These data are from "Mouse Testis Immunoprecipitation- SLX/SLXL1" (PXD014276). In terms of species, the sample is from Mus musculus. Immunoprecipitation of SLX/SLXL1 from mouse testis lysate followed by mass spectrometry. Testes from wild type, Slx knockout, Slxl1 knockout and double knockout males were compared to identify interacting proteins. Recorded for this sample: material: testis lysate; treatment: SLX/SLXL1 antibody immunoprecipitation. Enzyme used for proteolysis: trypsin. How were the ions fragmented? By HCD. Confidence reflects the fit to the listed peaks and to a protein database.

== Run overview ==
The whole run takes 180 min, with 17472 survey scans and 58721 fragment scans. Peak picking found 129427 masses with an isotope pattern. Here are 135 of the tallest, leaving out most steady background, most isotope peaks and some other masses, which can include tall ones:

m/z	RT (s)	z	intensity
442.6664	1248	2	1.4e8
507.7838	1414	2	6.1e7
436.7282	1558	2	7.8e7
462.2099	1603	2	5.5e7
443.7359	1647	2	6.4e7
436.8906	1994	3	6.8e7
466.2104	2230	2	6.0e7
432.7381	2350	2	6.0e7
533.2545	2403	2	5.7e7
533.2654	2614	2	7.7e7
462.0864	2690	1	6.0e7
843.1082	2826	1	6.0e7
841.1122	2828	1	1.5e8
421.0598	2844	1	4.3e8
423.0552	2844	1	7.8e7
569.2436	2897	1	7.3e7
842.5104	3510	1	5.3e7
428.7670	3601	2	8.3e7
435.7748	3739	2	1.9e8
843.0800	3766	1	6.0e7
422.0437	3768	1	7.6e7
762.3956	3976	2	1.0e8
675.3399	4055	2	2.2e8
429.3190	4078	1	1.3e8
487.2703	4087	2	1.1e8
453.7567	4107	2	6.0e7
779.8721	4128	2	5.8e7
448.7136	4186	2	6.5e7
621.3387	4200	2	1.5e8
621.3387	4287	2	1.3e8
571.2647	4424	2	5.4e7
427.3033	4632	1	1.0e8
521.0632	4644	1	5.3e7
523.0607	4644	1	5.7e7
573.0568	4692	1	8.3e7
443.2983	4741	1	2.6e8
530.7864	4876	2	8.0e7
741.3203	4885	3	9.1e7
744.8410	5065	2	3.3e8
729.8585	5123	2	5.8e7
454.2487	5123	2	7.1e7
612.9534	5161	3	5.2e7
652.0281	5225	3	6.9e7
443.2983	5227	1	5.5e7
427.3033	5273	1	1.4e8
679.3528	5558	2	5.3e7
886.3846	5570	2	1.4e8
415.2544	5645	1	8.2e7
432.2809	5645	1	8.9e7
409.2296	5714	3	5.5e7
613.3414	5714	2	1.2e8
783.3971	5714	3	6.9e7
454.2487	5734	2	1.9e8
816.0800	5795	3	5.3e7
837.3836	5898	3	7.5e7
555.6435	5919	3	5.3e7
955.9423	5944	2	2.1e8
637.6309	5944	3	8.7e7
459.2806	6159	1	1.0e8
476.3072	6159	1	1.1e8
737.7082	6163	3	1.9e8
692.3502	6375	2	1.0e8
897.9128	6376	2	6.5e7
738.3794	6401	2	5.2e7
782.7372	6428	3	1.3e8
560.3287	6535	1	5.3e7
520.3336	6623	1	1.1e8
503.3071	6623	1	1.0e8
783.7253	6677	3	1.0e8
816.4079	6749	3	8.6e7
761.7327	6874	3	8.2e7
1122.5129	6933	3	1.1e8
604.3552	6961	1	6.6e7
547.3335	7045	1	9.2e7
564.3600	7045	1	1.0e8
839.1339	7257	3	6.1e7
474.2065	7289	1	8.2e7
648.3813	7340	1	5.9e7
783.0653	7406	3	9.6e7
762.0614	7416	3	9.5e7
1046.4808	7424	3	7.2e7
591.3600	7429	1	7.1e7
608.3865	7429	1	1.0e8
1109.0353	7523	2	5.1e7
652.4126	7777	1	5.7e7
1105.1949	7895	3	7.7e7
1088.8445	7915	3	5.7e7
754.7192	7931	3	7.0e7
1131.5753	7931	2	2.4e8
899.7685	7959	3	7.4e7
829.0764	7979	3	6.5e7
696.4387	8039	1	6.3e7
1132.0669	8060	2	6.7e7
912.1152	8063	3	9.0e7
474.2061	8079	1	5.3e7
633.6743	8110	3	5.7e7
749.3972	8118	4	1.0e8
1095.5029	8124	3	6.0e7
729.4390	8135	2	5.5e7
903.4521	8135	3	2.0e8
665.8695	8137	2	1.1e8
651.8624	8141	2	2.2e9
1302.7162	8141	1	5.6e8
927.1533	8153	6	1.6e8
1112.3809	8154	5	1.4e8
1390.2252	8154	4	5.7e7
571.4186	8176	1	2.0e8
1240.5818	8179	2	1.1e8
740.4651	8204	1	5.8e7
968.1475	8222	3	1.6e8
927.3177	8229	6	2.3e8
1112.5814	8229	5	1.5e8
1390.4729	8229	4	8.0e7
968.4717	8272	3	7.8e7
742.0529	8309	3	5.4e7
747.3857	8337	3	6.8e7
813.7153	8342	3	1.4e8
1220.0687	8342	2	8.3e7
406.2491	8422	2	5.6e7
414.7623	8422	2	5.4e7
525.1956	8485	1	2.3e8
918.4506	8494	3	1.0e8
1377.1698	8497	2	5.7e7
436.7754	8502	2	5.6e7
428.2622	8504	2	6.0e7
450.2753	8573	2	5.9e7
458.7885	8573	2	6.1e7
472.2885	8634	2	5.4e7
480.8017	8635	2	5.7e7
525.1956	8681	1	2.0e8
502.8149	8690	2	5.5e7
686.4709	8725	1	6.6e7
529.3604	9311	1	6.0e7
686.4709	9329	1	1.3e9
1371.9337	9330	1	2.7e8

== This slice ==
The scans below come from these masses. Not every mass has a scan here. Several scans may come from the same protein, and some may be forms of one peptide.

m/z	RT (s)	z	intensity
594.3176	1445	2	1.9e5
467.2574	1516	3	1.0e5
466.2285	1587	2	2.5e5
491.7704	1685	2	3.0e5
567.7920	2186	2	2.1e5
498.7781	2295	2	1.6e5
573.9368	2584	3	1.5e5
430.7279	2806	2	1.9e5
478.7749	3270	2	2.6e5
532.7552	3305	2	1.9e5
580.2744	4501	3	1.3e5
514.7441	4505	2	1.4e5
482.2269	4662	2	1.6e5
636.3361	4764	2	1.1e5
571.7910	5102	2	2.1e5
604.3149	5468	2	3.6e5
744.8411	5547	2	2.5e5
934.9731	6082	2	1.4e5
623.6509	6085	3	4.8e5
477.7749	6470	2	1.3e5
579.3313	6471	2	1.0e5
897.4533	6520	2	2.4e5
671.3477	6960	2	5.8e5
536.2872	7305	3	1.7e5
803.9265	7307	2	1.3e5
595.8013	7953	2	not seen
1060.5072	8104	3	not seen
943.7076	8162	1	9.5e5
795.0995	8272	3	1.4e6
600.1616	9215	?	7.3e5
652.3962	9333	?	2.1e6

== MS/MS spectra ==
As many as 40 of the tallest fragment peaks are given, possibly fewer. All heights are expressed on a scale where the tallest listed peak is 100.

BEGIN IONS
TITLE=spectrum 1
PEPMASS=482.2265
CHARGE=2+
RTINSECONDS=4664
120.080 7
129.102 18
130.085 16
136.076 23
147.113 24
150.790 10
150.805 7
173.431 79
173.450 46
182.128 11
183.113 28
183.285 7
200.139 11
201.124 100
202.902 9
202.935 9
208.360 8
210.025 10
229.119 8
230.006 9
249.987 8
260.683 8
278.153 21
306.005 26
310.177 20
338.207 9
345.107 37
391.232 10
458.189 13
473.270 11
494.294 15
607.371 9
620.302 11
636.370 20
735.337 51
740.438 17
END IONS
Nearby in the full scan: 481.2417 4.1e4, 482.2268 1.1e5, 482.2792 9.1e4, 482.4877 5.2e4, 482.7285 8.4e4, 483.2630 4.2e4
Assignments:
147.113 y1+ +K
278.153 y2+ +M
391.232 y3+ +L
620.302 y5+ +ND
735.337 y6+ +D
229.119 b2+ +DL
458.189 b4+ +DN
129.102 y1-H2O+
130.085 y1-NH3+
201.124 a2+
345.107 int. DND
Peptide: DLDNDLMK 99%

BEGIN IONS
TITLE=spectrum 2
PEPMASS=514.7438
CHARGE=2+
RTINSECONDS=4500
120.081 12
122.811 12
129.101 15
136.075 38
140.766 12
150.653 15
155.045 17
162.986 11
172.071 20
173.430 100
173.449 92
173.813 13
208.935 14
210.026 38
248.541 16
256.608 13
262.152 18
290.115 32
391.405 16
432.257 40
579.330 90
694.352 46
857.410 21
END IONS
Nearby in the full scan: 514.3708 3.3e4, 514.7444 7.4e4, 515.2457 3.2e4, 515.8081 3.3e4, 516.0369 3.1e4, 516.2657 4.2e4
Assignments:
262.152 y2+ +SR
432.257 y4+ +GI
579.330 y5+ +F
694.352 y6+ +D
857.410 y7+ +Y
172.071 b2+ +GN
155.045 b2-NH3+
120.081 Imm-F
136.075 Imm-Y
Peptide: GNYDFGISR 99%

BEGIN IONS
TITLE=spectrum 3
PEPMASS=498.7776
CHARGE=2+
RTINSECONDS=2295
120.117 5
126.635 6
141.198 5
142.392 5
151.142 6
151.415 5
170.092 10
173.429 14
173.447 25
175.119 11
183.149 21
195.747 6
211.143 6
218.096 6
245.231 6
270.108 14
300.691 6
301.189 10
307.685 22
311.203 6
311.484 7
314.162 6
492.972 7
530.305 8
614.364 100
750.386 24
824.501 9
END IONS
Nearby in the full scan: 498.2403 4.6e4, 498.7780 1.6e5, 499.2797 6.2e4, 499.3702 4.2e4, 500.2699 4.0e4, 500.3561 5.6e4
Assignments:
175.119 y1+ +R
614.364 y5+
307.685 y5++
824.501 y7+ +PL
270.108 b3+ +GDP
183.149 int. PL-CO
211.143 int. PL
Peptide: GDPLPVKDR 98%

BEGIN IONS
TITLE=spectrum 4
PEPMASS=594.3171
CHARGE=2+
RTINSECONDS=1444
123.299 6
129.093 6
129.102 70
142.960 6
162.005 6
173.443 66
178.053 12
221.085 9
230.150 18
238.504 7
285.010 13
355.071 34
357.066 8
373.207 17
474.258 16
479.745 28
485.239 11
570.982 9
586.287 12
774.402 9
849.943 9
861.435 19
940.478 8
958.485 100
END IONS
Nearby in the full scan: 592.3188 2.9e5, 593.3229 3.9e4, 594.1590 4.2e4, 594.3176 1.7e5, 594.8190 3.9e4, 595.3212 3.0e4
Assignments:
373.207 y3+ +PEK
474.258 y4+ +T
774.402 y7+ +SNV
861.435 y8+ +S
958.485 y9+ +P
479.745 y9++
230.150 b2+ +TK
129.102 y1-H2O+
940.478 y9-H2O+
485.239 int. PSSNV
586.287 int. PSSNVT
Peptide: TKPSSNVTPEK 99%

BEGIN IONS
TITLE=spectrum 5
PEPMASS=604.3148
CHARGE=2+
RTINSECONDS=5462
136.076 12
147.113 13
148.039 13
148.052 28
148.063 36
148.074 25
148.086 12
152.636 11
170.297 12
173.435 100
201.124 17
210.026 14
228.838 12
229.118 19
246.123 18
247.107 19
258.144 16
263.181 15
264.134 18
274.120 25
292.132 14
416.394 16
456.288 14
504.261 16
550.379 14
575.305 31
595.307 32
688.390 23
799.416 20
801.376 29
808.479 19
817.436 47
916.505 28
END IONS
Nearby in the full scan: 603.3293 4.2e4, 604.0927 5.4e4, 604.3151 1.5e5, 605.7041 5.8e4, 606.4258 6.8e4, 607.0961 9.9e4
Assignments:
147.113 y1+ +K
504.261 y4+ +DLE
575.305 y5+ +A
688.390 y6+ +L
817.436 y7+ +E
916.505 y8+ +V
292.132 b2+ +QY
258.144 y2-H2O+
799.416 y7-H2O+
274.120 b2-H2O+
801.376 b7-H2O+
264.134 a2+
595.307 prec-H2O++
201.124 int. VE-CO
229.118 int. VE
136.076 Imm-Y
Peptide: QYVELADLEK 99%

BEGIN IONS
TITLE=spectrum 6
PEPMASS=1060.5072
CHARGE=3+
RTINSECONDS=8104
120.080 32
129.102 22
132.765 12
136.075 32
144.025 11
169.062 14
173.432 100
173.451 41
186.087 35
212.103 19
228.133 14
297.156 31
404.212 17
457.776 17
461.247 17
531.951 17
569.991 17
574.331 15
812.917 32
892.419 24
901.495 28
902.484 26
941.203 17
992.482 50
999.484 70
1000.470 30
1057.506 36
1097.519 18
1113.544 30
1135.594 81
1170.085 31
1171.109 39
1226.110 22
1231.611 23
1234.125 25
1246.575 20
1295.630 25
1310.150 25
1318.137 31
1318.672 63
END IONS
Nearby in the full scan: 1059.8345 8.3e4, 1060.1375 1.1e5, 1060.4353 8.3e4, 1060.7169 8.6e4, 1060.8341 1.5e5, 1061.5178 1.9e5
Assignments:
461.247 y4+
574.331 y5+ +L
901.495 y9+
1135.594 y11+ +PH
1295.630 y12+ +C(cam)
892.419 y16++
992.482 y18++ +SL
1113.544 y20++ +LE
1170.085 y21++ +L
1234.125 y22++ +Q
186.087 b2+ +GQ
169.062 b2-NH3+
297.156 int. PAQ
Peptide: GQEGGDPAQLLESLC(cam)SQLC(cam)PHGAQALTQGR isolated at M+1 90%

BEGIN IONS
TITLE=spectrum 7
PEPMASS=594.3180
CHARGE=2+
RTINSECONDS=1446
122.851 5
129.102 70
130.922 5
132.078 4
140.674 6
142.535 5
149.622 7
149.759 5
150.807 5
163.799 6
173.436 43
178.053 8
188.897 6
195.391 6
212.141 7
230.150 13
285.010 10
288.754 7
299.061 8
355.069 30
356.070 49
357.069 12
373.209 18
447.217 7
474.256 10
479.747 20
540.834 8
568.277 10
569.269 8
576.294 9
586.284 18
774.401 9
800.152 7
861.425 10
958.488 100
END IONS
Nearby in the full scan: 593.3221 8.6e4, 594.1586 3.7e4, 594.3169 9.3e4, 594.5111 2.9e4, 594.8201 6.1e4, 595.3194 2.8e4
Same precursor as scan 4 and at about the same time. The peaks in common include that scan's b2+, y3+, y4+, y7+, y8+, y9+ and y9++.
Assignments:
373.209 y3+ +PEK
474.256 y4+ +T
774.401 y7+ +SNV
861.425 y8+ +S
958.488 y9+ +P
479.747 y9++
230.150 b2+ +TK
129.102 y1-H2O+
212.141 b2-H2O+
586.284 int. PSSNVT
Peptide: TKPSSNVTPEK 99%

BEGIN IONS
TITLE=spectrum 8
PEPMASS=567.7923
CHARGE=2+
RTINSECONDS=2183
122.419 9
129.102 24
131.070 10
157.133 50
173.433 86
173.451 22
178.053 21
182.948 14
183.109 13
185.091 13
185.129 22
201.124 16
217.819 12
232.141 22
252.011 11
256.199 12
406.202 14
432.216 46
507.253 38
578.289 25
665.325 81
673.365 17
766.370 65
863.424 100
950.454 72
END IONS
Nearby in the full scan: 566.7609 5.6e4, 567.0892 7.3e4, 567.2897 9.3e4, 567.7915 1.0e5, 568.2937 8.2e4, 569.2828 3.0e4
Assignments:
232.141 y2+ +GR
406.202 y4+ +SS
507.253 y5+ +T
578.289 y6+ +A
665.325 y7+ +S
766.370 y8+ +T
863.424 y9+ +P
432.216 y9++
950.454 y10+ +S
185.129 b2+ +AI
157.133 a2+
185.091 int. SP
201.124 int. IS
Peptide: AISPTSATSSGR 99%

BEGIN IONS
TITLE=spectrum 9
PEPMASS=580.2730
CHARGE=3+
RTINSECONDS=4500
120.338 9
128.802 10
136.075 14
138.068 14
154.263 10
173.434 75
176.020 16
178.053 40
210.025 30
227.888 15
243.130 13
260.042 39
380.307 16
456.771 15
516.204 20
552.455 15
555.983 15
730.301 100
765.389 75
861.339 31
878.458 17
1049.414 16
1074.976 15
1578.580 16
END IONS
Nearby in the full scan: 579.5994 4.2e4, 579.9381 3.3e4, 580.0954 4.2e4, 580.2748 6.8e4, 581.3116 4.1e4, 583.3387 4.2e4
Assignments:
765.389 y6+
516.204 b4+
730.301 b6+ +VD
861.339 b7+ +M
Peptide: REDDVDMLGEEFRK 90%

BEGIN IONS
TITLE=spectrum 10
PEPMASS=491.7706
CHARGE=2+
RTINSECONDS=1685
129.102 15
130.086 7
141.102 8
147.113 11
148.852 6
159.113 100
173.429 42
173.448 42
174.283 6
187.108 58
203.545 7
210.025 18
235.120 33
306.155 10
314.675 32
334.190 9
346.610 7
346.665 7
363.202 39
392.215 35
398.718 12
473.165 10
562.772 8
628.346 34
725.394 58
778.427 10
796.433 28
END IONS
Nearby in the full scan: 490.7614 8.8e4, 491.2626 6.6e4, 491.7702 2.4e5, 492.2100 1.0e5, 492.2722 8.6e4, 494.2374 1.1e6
Assignments:
147.113 y1+ +K
392.215 y4+ +SAS
628.346 y6+ +HV
314.675 y6++
725.394 y7+ +P
363.202 y7++
796.433 y8+ +A
398.718 y8++
187.108 b2+ +SV
129.102 y1-H2O+
130.086 y1-NH3+
778.427 y8-H2O+
159.113 a2+
235.120 int. PH
306.155 int. APH
334.190 int. PHV
Peptide: SVAPHVSASK 99%

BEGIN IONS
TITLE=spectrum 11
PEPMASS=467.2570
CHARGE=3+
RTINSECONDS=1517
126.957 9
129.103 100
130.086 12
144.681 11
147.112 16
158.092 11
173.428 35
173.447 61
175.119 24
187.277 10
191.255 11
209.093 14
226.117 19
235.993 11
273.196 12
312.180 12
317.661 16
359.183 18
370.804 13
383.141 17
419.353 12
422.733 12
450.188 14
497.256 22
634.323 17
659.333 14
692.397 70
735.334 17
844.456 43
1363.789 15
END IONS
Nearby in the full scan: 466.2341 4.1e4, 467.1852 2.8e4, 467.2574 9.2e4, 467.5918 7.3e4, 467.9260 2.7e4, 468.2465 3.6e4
Assignments:
175.119 y1+ +R
312.180 y2+ +H
497.256 y4+ +GQ
634.323 y5+ +H
317.661 y5++
844.456 y7+ +PI
422.733 y7++
158.092 a2+
Peptide: NAELKPIHGQHR 90%

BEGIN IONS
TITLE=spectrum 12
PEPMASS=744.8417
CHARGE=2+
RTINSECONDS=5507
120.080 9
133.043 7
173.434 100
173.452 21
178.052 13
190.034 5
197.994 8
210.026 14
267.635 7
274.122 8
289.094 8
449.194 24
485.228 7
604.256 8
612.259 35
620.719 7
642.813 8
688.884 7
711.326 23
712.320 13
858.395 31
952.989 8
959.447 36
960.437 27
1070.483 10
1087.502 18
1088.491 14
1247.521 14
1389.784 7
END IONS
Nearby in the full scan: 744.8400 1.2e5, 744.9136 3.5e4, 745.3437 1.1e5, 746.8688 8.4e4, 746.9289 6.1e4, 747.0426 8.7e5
Assignments: nothing assigned
Peptide: none found

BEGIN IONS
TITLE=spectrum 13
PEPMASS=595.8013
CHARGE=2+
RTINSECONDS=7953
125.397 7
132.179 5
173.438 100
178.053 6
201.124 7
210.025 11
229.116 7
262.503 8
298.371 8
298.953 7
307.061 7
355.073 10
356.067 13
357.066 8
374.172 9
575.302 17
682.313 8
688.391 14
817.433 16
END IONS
Relative to scan 5, this peptide measures about 17.03 Da lighter. Recurring here: scan 5's y5+, y6+ and y7+.
Assignments:
575.302 y5+
688.391 y6+ +L
817.433 y7+ +E
374.172 b3+ +(pyro)-QYV
Peptide: (pyro)-QYVELADLEK 90%

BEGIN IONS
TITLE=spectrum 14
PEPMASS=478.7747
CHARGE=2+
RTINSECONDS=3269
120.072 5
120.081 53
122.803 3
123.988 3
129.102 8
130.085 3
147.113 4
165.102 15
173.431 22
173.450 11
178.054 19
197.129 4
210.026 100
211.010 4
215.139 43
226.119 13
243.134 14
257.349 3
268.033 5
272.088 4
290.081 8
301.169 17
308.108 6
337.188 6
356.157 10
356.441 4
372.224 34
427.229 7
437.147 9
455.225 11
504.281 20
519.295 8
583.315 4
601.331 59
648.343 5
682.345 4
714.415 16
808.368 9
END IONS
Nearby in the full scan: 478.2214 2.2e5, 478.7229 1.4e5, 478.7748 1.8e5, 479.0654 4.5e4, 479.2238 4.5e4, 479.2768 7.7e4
Assignments:
147.113 y1+ +K
504.281 y5+
601.331 y6+ +P
301.169 y6++
714.415 y7+ +L
243.134 b2+ +EI
129.102 y1-H2O+
130.085 y1-NH3+
583.315 y6-H2O+
215.139 a2+
356.157 int. PSGN
455.225 int. PSGNV
Peptide: EILPSGNVK 98%
Apparently also in the isolation window: FC(cam)EFPQK [z=2] - b2+ 308.108, y3+ 372.224, b3+ 437.147, y4+ 519.295, y6+ 808.368

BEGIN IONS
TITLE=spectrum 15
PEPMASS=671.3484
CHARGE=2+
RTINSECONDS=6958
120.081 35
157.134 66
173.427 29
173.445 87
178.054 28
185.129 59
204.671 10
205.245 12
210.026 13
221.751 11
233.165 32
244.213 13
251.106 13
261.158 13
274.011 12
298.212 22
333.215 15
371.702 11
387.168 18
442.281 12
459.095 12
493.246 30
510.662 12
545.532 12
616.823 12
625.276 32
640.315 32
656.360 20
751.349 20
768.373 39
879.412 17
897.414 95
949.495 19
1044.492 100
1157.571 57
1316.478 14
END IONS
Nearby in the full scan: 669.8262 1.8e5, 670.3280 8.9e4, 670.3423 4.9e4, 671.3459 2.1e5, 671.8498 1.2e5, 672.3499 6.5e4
Assignments:
333.215 y3+ +SVK
493.246 y4+ +C(cam)
640.315 y5+ +F
768.373 y6+ +Q
897.414 y7+ +E
1044.492 y8+ +F
1157.571 y9+ +L
185.129 b2+ +AL
298.212 b3+ +L
751.349 y6-NH3+
879.412 y7-H2O+
157.134 a2+
120.081 Imm-F
Peptide: ALLFEQFC(cam)SVK 99%

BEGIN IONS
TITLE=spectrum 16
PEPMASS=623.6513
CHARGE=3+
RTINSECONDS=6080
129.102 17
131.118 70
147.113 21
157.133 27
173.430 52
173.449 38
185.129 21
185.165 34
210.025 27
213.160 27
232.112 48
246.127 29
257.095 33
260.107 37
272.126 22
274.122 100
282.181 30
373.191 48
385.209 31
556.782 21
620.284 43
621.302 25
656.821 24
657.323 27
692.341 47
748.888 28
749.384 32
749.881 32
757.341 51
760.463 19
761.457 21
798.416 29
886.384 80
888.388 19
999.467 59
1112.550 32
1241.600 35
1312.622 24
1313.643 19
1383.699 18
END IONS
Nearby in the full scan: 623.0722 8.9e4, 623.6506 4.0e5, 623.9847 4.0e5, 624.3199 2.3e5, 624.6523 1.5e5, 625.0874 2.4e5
Assignments:
147.113 y1+ +K
620.284 y5+
757.341 y6+ +H
886.384 y7+ +E
999.467 y8+ +L
1112.550 y9+ +L
556.782 y9++
1241.600 y10+ +E
621.302 y10++
1312.622 y11+ +A
656.821 y11++
692.341 y12++ +A
748.888 y13++ +L
798.416 y14++ +V
274.122 b2+ +LC(cam)
373.191 b3+ +V
129.102 y1-H2O+
246.127 a2+
157.133 int. LA-CO
185.129 int. LA
185.165 int. VL-CO
213.160 int. VL
232.112 int. C(cam)V-CO
260.107 int. C(cam)V
272.126 int. AAE
385.209 int. LAAE
657.323 y11++ isotope
749.384 y13++ isotope
749.881 y13++ 2nd isotope
Peptide: LC(cam)VLAAELLEHC(cam)NAQK 99%

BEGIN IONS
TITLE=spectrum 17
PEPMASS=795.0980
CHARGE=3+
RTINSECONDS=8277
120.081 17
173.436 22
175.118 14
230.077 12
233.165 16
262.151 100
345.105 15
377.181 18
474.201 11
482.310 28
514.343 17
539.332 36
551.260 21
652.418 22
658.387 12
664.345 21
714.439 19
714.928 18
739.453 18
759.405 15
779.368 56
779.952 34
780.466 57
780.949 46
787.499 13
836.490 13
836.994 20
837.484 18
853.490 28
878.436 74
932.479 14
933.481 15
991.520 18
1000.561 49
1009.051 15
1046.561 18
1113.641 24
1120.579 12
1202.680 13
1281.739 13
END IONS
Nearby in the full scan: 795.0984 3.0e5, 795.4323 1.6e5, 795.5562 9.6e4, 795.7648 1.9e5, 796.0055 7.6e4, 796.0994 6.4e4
Assignments:
175.118 y1+ +R
482.310 y4+ +PPL
539.332 y5+ +G
652.418 y6+ +L
739.453 y7+ +S
853.490 y8+ +N
1000.561 y9+ +F
1113.641 y10+ +L
1281.739 y12+ +PA
233.165 a2+
120.081 Imm-F
Peptide: LFENALSVNNPALFNSLGPPLR 90%

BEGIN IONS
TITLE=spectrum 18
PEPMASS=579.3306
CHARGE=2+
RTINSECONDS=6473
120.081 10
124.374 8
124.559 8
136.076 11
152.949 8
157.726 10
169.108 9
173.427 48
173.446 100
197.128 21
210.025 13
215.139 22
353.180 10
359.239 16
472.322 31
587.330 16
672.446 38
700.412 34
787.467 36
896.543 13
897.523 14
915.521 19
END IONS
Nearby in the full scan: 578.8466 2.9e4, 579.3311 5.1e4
Assignments:
359.239 y3+ +ALR
472.322 y4+ +L
787.467 y7+ +DSI
915.521 y8+ +Q
353.180 b3-H2O+
215.139 a2+
Peptide: ELQDSILALR 99%

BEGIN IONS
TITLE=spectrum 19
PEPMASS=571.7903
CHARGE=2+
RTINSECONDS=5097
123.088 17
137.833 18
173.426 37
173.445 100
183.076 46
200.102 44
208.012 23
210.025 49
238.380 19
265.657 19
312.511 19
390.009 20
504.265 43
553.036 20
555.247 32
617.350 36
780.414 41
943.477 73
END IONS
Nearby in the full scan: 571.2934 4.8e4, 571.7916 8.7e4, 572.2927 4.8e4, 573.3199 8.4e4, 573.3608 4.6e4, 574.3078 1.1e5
Assignments:
504.265 y4+
617.350 y5+ +L
780.414 y6+ +Y
943.477 y7+ +Y
200.102 b2+ +AQ
183.076 b2-NH3+
555.247 int. YYLD
Peptide: AQYYLDLEK 99%

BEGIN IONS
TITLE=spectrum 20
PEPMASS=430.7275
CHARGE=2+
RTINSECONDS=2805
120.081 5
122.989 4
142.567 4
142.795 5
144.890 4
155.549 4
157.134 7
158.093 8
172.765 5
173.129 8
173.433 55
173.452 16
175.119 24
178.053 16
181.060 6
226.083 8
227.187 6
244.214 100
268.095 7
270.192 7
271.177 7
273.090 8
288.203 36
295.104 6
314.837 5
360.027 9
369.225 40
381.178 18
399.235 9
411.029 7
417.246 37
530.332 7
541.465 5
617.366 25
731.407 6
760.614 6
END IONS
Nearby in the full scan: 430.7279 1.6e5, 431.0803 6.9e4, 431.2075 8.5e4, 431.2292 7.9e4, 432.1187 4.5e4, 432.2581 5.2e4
Assignments:
175.119 y1+ +R
288.203 y2+ +L
417.246 y3+ +E
530.332 y4+ +I
617.366 y5+ +S
731.407 y6+ +N
158.093 y1-NH3+
270.192 y2-H2O+
271.177 y2-NH3+
399.235 y3-H2O+
226.083 b2-H2O+
Peptide: ENSIELR 50% or ENSLELR 50%
These differ only by I and L, which have the same mass.

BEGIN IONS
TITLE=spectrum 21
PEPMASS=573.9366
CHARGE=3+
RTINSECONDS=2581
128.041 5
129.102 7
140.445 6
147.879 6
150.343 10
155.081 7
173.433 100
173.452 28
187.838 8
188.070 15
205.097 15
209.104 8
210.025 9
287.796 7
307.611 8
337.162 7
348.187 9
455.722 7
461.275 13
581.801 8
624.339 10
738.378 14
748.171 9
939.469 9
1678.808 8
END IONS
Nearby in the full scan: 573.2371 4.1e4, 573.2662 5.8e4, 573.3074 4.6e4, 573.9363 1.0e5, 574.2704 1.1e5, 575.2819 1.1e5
Assignments:
348.187 y3+ +NSK
461.275 y4+ +L
624.339 y5+ +Y
738.378 y6+ +N
209.104 b2+ +AH
337.162 b3+ +Q
129.102 y1-H2O+
Peptide: AHQESTQAENYLNSK 90%

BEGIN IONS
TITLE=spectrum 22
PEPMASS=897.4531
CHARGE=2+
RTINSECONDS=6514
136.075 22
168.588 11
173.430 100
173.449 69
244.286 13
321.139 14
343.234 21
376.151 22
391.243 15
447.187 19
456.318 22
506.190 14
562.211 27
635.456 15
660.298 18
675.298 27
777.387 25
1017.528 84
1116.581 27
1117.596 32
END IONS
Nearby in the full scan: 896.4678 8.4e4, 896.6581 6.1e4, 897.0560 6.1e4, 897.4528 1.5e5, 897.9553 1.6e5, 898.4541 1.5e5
Assignments:
343.234 y3+ +PVK
456.318 y4+ +L
1017.528 y9+
1116.581 y10+ +V
777.387 b7+
376.151 b3-H2O+
447.187 b4-H2O+
562.211 b5-NH3+
660.298 b6-H2O+
675.298 int. PEDGYL
136.075 Imm-Y
Peptide: ETYANVVPEDGYLPVK 90%

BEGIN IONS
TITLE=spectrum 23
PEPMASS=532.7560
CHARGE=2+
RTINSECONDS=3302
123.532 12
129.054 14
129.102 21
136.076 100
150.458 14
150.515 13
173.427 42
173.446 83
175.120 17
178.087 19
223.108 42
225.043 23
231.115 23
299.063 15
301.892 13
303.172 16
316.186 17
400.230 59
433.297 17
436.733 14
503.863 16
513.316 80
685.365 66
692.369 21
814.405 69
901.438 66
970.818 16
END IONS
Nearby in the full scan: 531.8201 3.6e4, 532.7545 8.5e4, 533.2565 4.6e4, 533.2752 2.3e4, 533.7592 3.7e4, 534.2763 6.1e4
Assignments:
175.120 y1+ +R
400.230 y4+ +PGA
513.316 y5+ +L
685.365 y7+ +GD
814.405 y8+ +E
901.438 y9+ +S
223.108 a2+
136.076 Imm-Y
Peptide: YSEGDLPGAR 99%

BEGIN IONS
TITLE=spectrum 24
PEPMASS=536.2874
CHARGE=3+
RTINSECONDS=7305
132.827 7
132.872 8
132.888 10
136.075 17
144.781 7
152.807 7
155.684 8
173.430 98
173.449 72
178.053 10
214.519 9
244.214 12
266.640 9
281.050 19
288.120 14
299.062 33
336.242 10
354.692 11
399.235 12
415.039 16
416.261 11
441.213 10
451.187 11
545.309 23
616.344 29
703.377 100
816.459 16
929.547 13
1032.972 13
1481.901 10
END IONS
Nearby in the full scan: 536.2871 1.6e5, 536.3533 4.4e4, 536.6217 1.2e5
Assignments:
416.261 y3+ +LQR
545.309 y4+ +E
616.344 y5+ +A
703.377 y6+ +S
816.459 y7+ +L
929.547 y8+ +L
451.187 b4+
399.235 y3-NH3+
288.120 int. SEA
136.075 Imm-Y
Peptide: YSEAVQLLSAELQR 99%

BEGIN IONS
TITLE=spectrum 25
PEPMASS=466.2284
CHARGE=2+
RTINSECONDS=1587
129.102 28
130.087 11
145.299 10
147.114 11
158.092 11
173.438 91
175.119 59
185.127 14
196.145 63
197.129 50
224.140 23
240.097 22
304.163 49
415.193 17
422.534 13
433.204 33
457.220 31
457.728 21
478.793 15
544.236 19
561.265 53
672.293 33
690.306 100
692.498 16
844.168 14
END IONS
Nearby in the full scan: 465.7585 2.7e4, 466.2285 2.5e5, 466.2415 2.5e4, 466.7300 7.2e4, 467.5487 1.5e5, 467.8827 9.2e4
Assignments:
175.119 y1+ +R
304.163 y2+ +E
433.204 y3+ +E
561.265 y4+ +Q
690.306 y5+ +E
158.092 y1-NH3+
415.193 y3-H2O+
544.236 y4-NH3+
672.293 y5-H2O+
224.140 b2-H2O+
457.220 prec-H2O++
Peptide: QLEQEER 99%

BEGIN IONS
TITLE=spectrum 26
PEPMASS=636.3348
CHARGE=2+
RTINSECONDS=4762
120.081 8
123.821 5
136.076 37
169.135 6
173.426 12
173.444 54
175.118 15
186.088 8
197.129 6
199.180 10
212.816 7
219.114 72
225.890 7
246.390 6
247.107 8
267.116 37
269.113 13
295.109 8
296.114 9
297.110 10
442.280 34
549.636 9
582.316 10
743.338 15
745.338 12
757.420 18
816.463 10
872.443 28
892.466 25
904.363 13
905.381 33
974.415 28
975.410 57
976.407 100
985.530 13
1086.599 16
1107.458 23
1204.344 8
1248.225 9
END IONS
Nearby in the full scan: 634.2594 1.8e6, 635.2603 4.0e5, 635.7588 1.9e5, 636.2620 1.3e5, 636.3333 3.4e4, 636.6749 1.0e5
Assignments:
175.118 y1+ +R
442.280 y4+ +PVA
757.420 y7+ +SID
872.443 y8+ +D
985.530 y9+ +L
1086.599 y10+ +T
186.088 b2+ +GQ
Peptide: GQTLDSIDPVAR 99%

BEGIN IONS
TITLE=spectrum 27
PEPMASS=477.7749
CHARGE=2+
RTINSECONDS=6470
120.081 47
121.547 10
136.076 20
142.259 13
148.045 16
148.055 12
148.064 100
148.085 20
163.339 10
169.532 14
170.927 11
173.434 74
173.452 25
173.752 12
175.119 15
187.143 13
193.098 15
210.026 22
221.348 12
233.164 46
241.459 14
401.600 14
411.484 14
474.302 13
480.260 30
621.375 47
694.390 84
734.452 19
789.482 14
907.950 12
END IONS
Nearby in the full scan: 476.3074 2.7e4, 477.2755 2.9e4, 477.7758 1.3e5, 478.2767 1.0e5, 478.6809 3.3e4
Assignments:
175.119 y1+ +R
474.302 y4+ +SLV
621.375 y5+ +F
734.452 y6+ +I
193.098 a2+
120.081 Imm-F
136.076 Imm-Y
Peptide: GYIFSLVR 98%

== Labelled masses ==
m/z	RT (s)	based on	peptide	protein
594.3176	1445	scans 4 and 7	TKPSSNVTPEK	Tdrd1
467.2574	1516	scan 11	NAELKPIHGQHR	Cep63
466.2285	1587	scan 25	QLEQEER	Mns1
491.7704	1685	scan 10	SVAPHVSASK	Tdrd1
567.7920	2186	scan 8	AISPTSATSSGR	Myo5a
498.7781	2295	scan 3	GDPLPVKDR	Ropn1l
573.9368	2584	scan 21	AHQESTQAENYLNSK	Ift43
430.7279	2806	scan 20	ENSIELR (I or L uncertain)	Mns1 (or a close relative)
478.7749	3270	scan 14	EILPSGNVK	Tdrd1
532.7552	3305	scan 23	YSEGDLPGAR	Ift70b (or a close relative)
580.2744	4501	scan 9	REDDVDMLGEEFRK	Mns1
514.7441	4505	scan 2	GNYDFGISR	Ift70b (or a close relative)
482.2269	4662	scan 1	DLDNDLMK	Ift43
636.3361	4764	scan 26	GQTLDSIDPVAR	Cep63
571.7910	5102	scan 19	AQYYLDLEK	Mns1
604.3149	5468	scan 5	QYVELADLEK	Ropn1l
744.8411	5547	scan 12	unknown	-
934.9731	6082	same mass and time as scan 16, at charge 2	LC(cam)VLAAELLEHC(cam)NAQK	Tdrd1
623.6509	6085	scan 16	LC(cam)VLAAELLEHC(cam)NAQK	Tdrd1
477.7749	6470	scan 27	GYIFSLVR	Dock6
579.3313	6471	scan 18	ELQDSILALR	Cdan1
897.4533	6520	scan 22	ETYANVVPEDGYLPVK	Tdrd1
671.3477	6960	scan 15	ALLFEQFC(cam)SVK	Tdrd1
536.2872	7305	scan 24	YSEAVQLLSAELQR	Ift70b (or a close relative)
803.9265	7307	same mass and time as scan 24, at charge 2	YSEAVQLLSAELQR	Ift70b (or a close relative)
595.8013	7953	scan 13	(pyro)-QYVELADLEK	Ropn1l
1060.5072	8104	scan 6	GQEGGDPAQLLESLC(cam)SQLC(cam)PHGAQALTQGR isolated at M+1	Cdan1
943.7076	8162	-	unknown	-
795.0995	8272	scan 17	LFENALSVNNPALFNSLGPPLR	Tdrd1
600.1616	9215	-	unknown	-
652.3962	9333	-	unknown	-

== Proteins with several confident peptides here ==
- Scans 1 and 21: 2 peptides of Intraflagellar transport protein 43 homolog (Ift43, Q9DA69). These scans cover residues 26-40 and 132-139 of its 206 residues.
- Scans 2, 23 and 24: 3 peptides of Intraflagellar transport protein 70B (Ift70b, Q9CY00). These scans cover residues 27-40, 123-132 and 557-565 of its 664 residues. Each could also come from a close relative.
- Scans 3, 5 and 13: 2 peptides of Ropporin-1-like protein (Ropn1l, Q9EQ00). These scans cover residues 52-60 and 90-99 of its 218 residues.
- Scans 4, 7, 10, 14, 15, 16, 17 and 22: 7 peptides of Tudor domain-containing protein 1 (Tdrd1, Q99MV1). These scans cover residues 121-131, 138-159, 295-310, 396-406, 651-660, 780-788 and 961-976 of its 1172 residues.
- Scans 6 and 18: 2 peptides of Codanin-1 (Cdan1, Q8CC12). These scans cover residues 663-672 and 910-939 of its 1239 residues.
- Scans 9, 19, 20 and 25: 4 peptides of Meiosis-specific nuclear structural protein 1 (Mns1, Q61884). These scans cover residues 86-92, 116-122, 185-193 and 470-483 of its 491 residues. 1 of the peptides could also come from a close relative.
- Scans 11 and 26: 2 peptides of Centrosomal protein of 63 kDa (Cep63, Q3UPP8). These scans cover residues 551-562 and 580-591 of its 700 residues.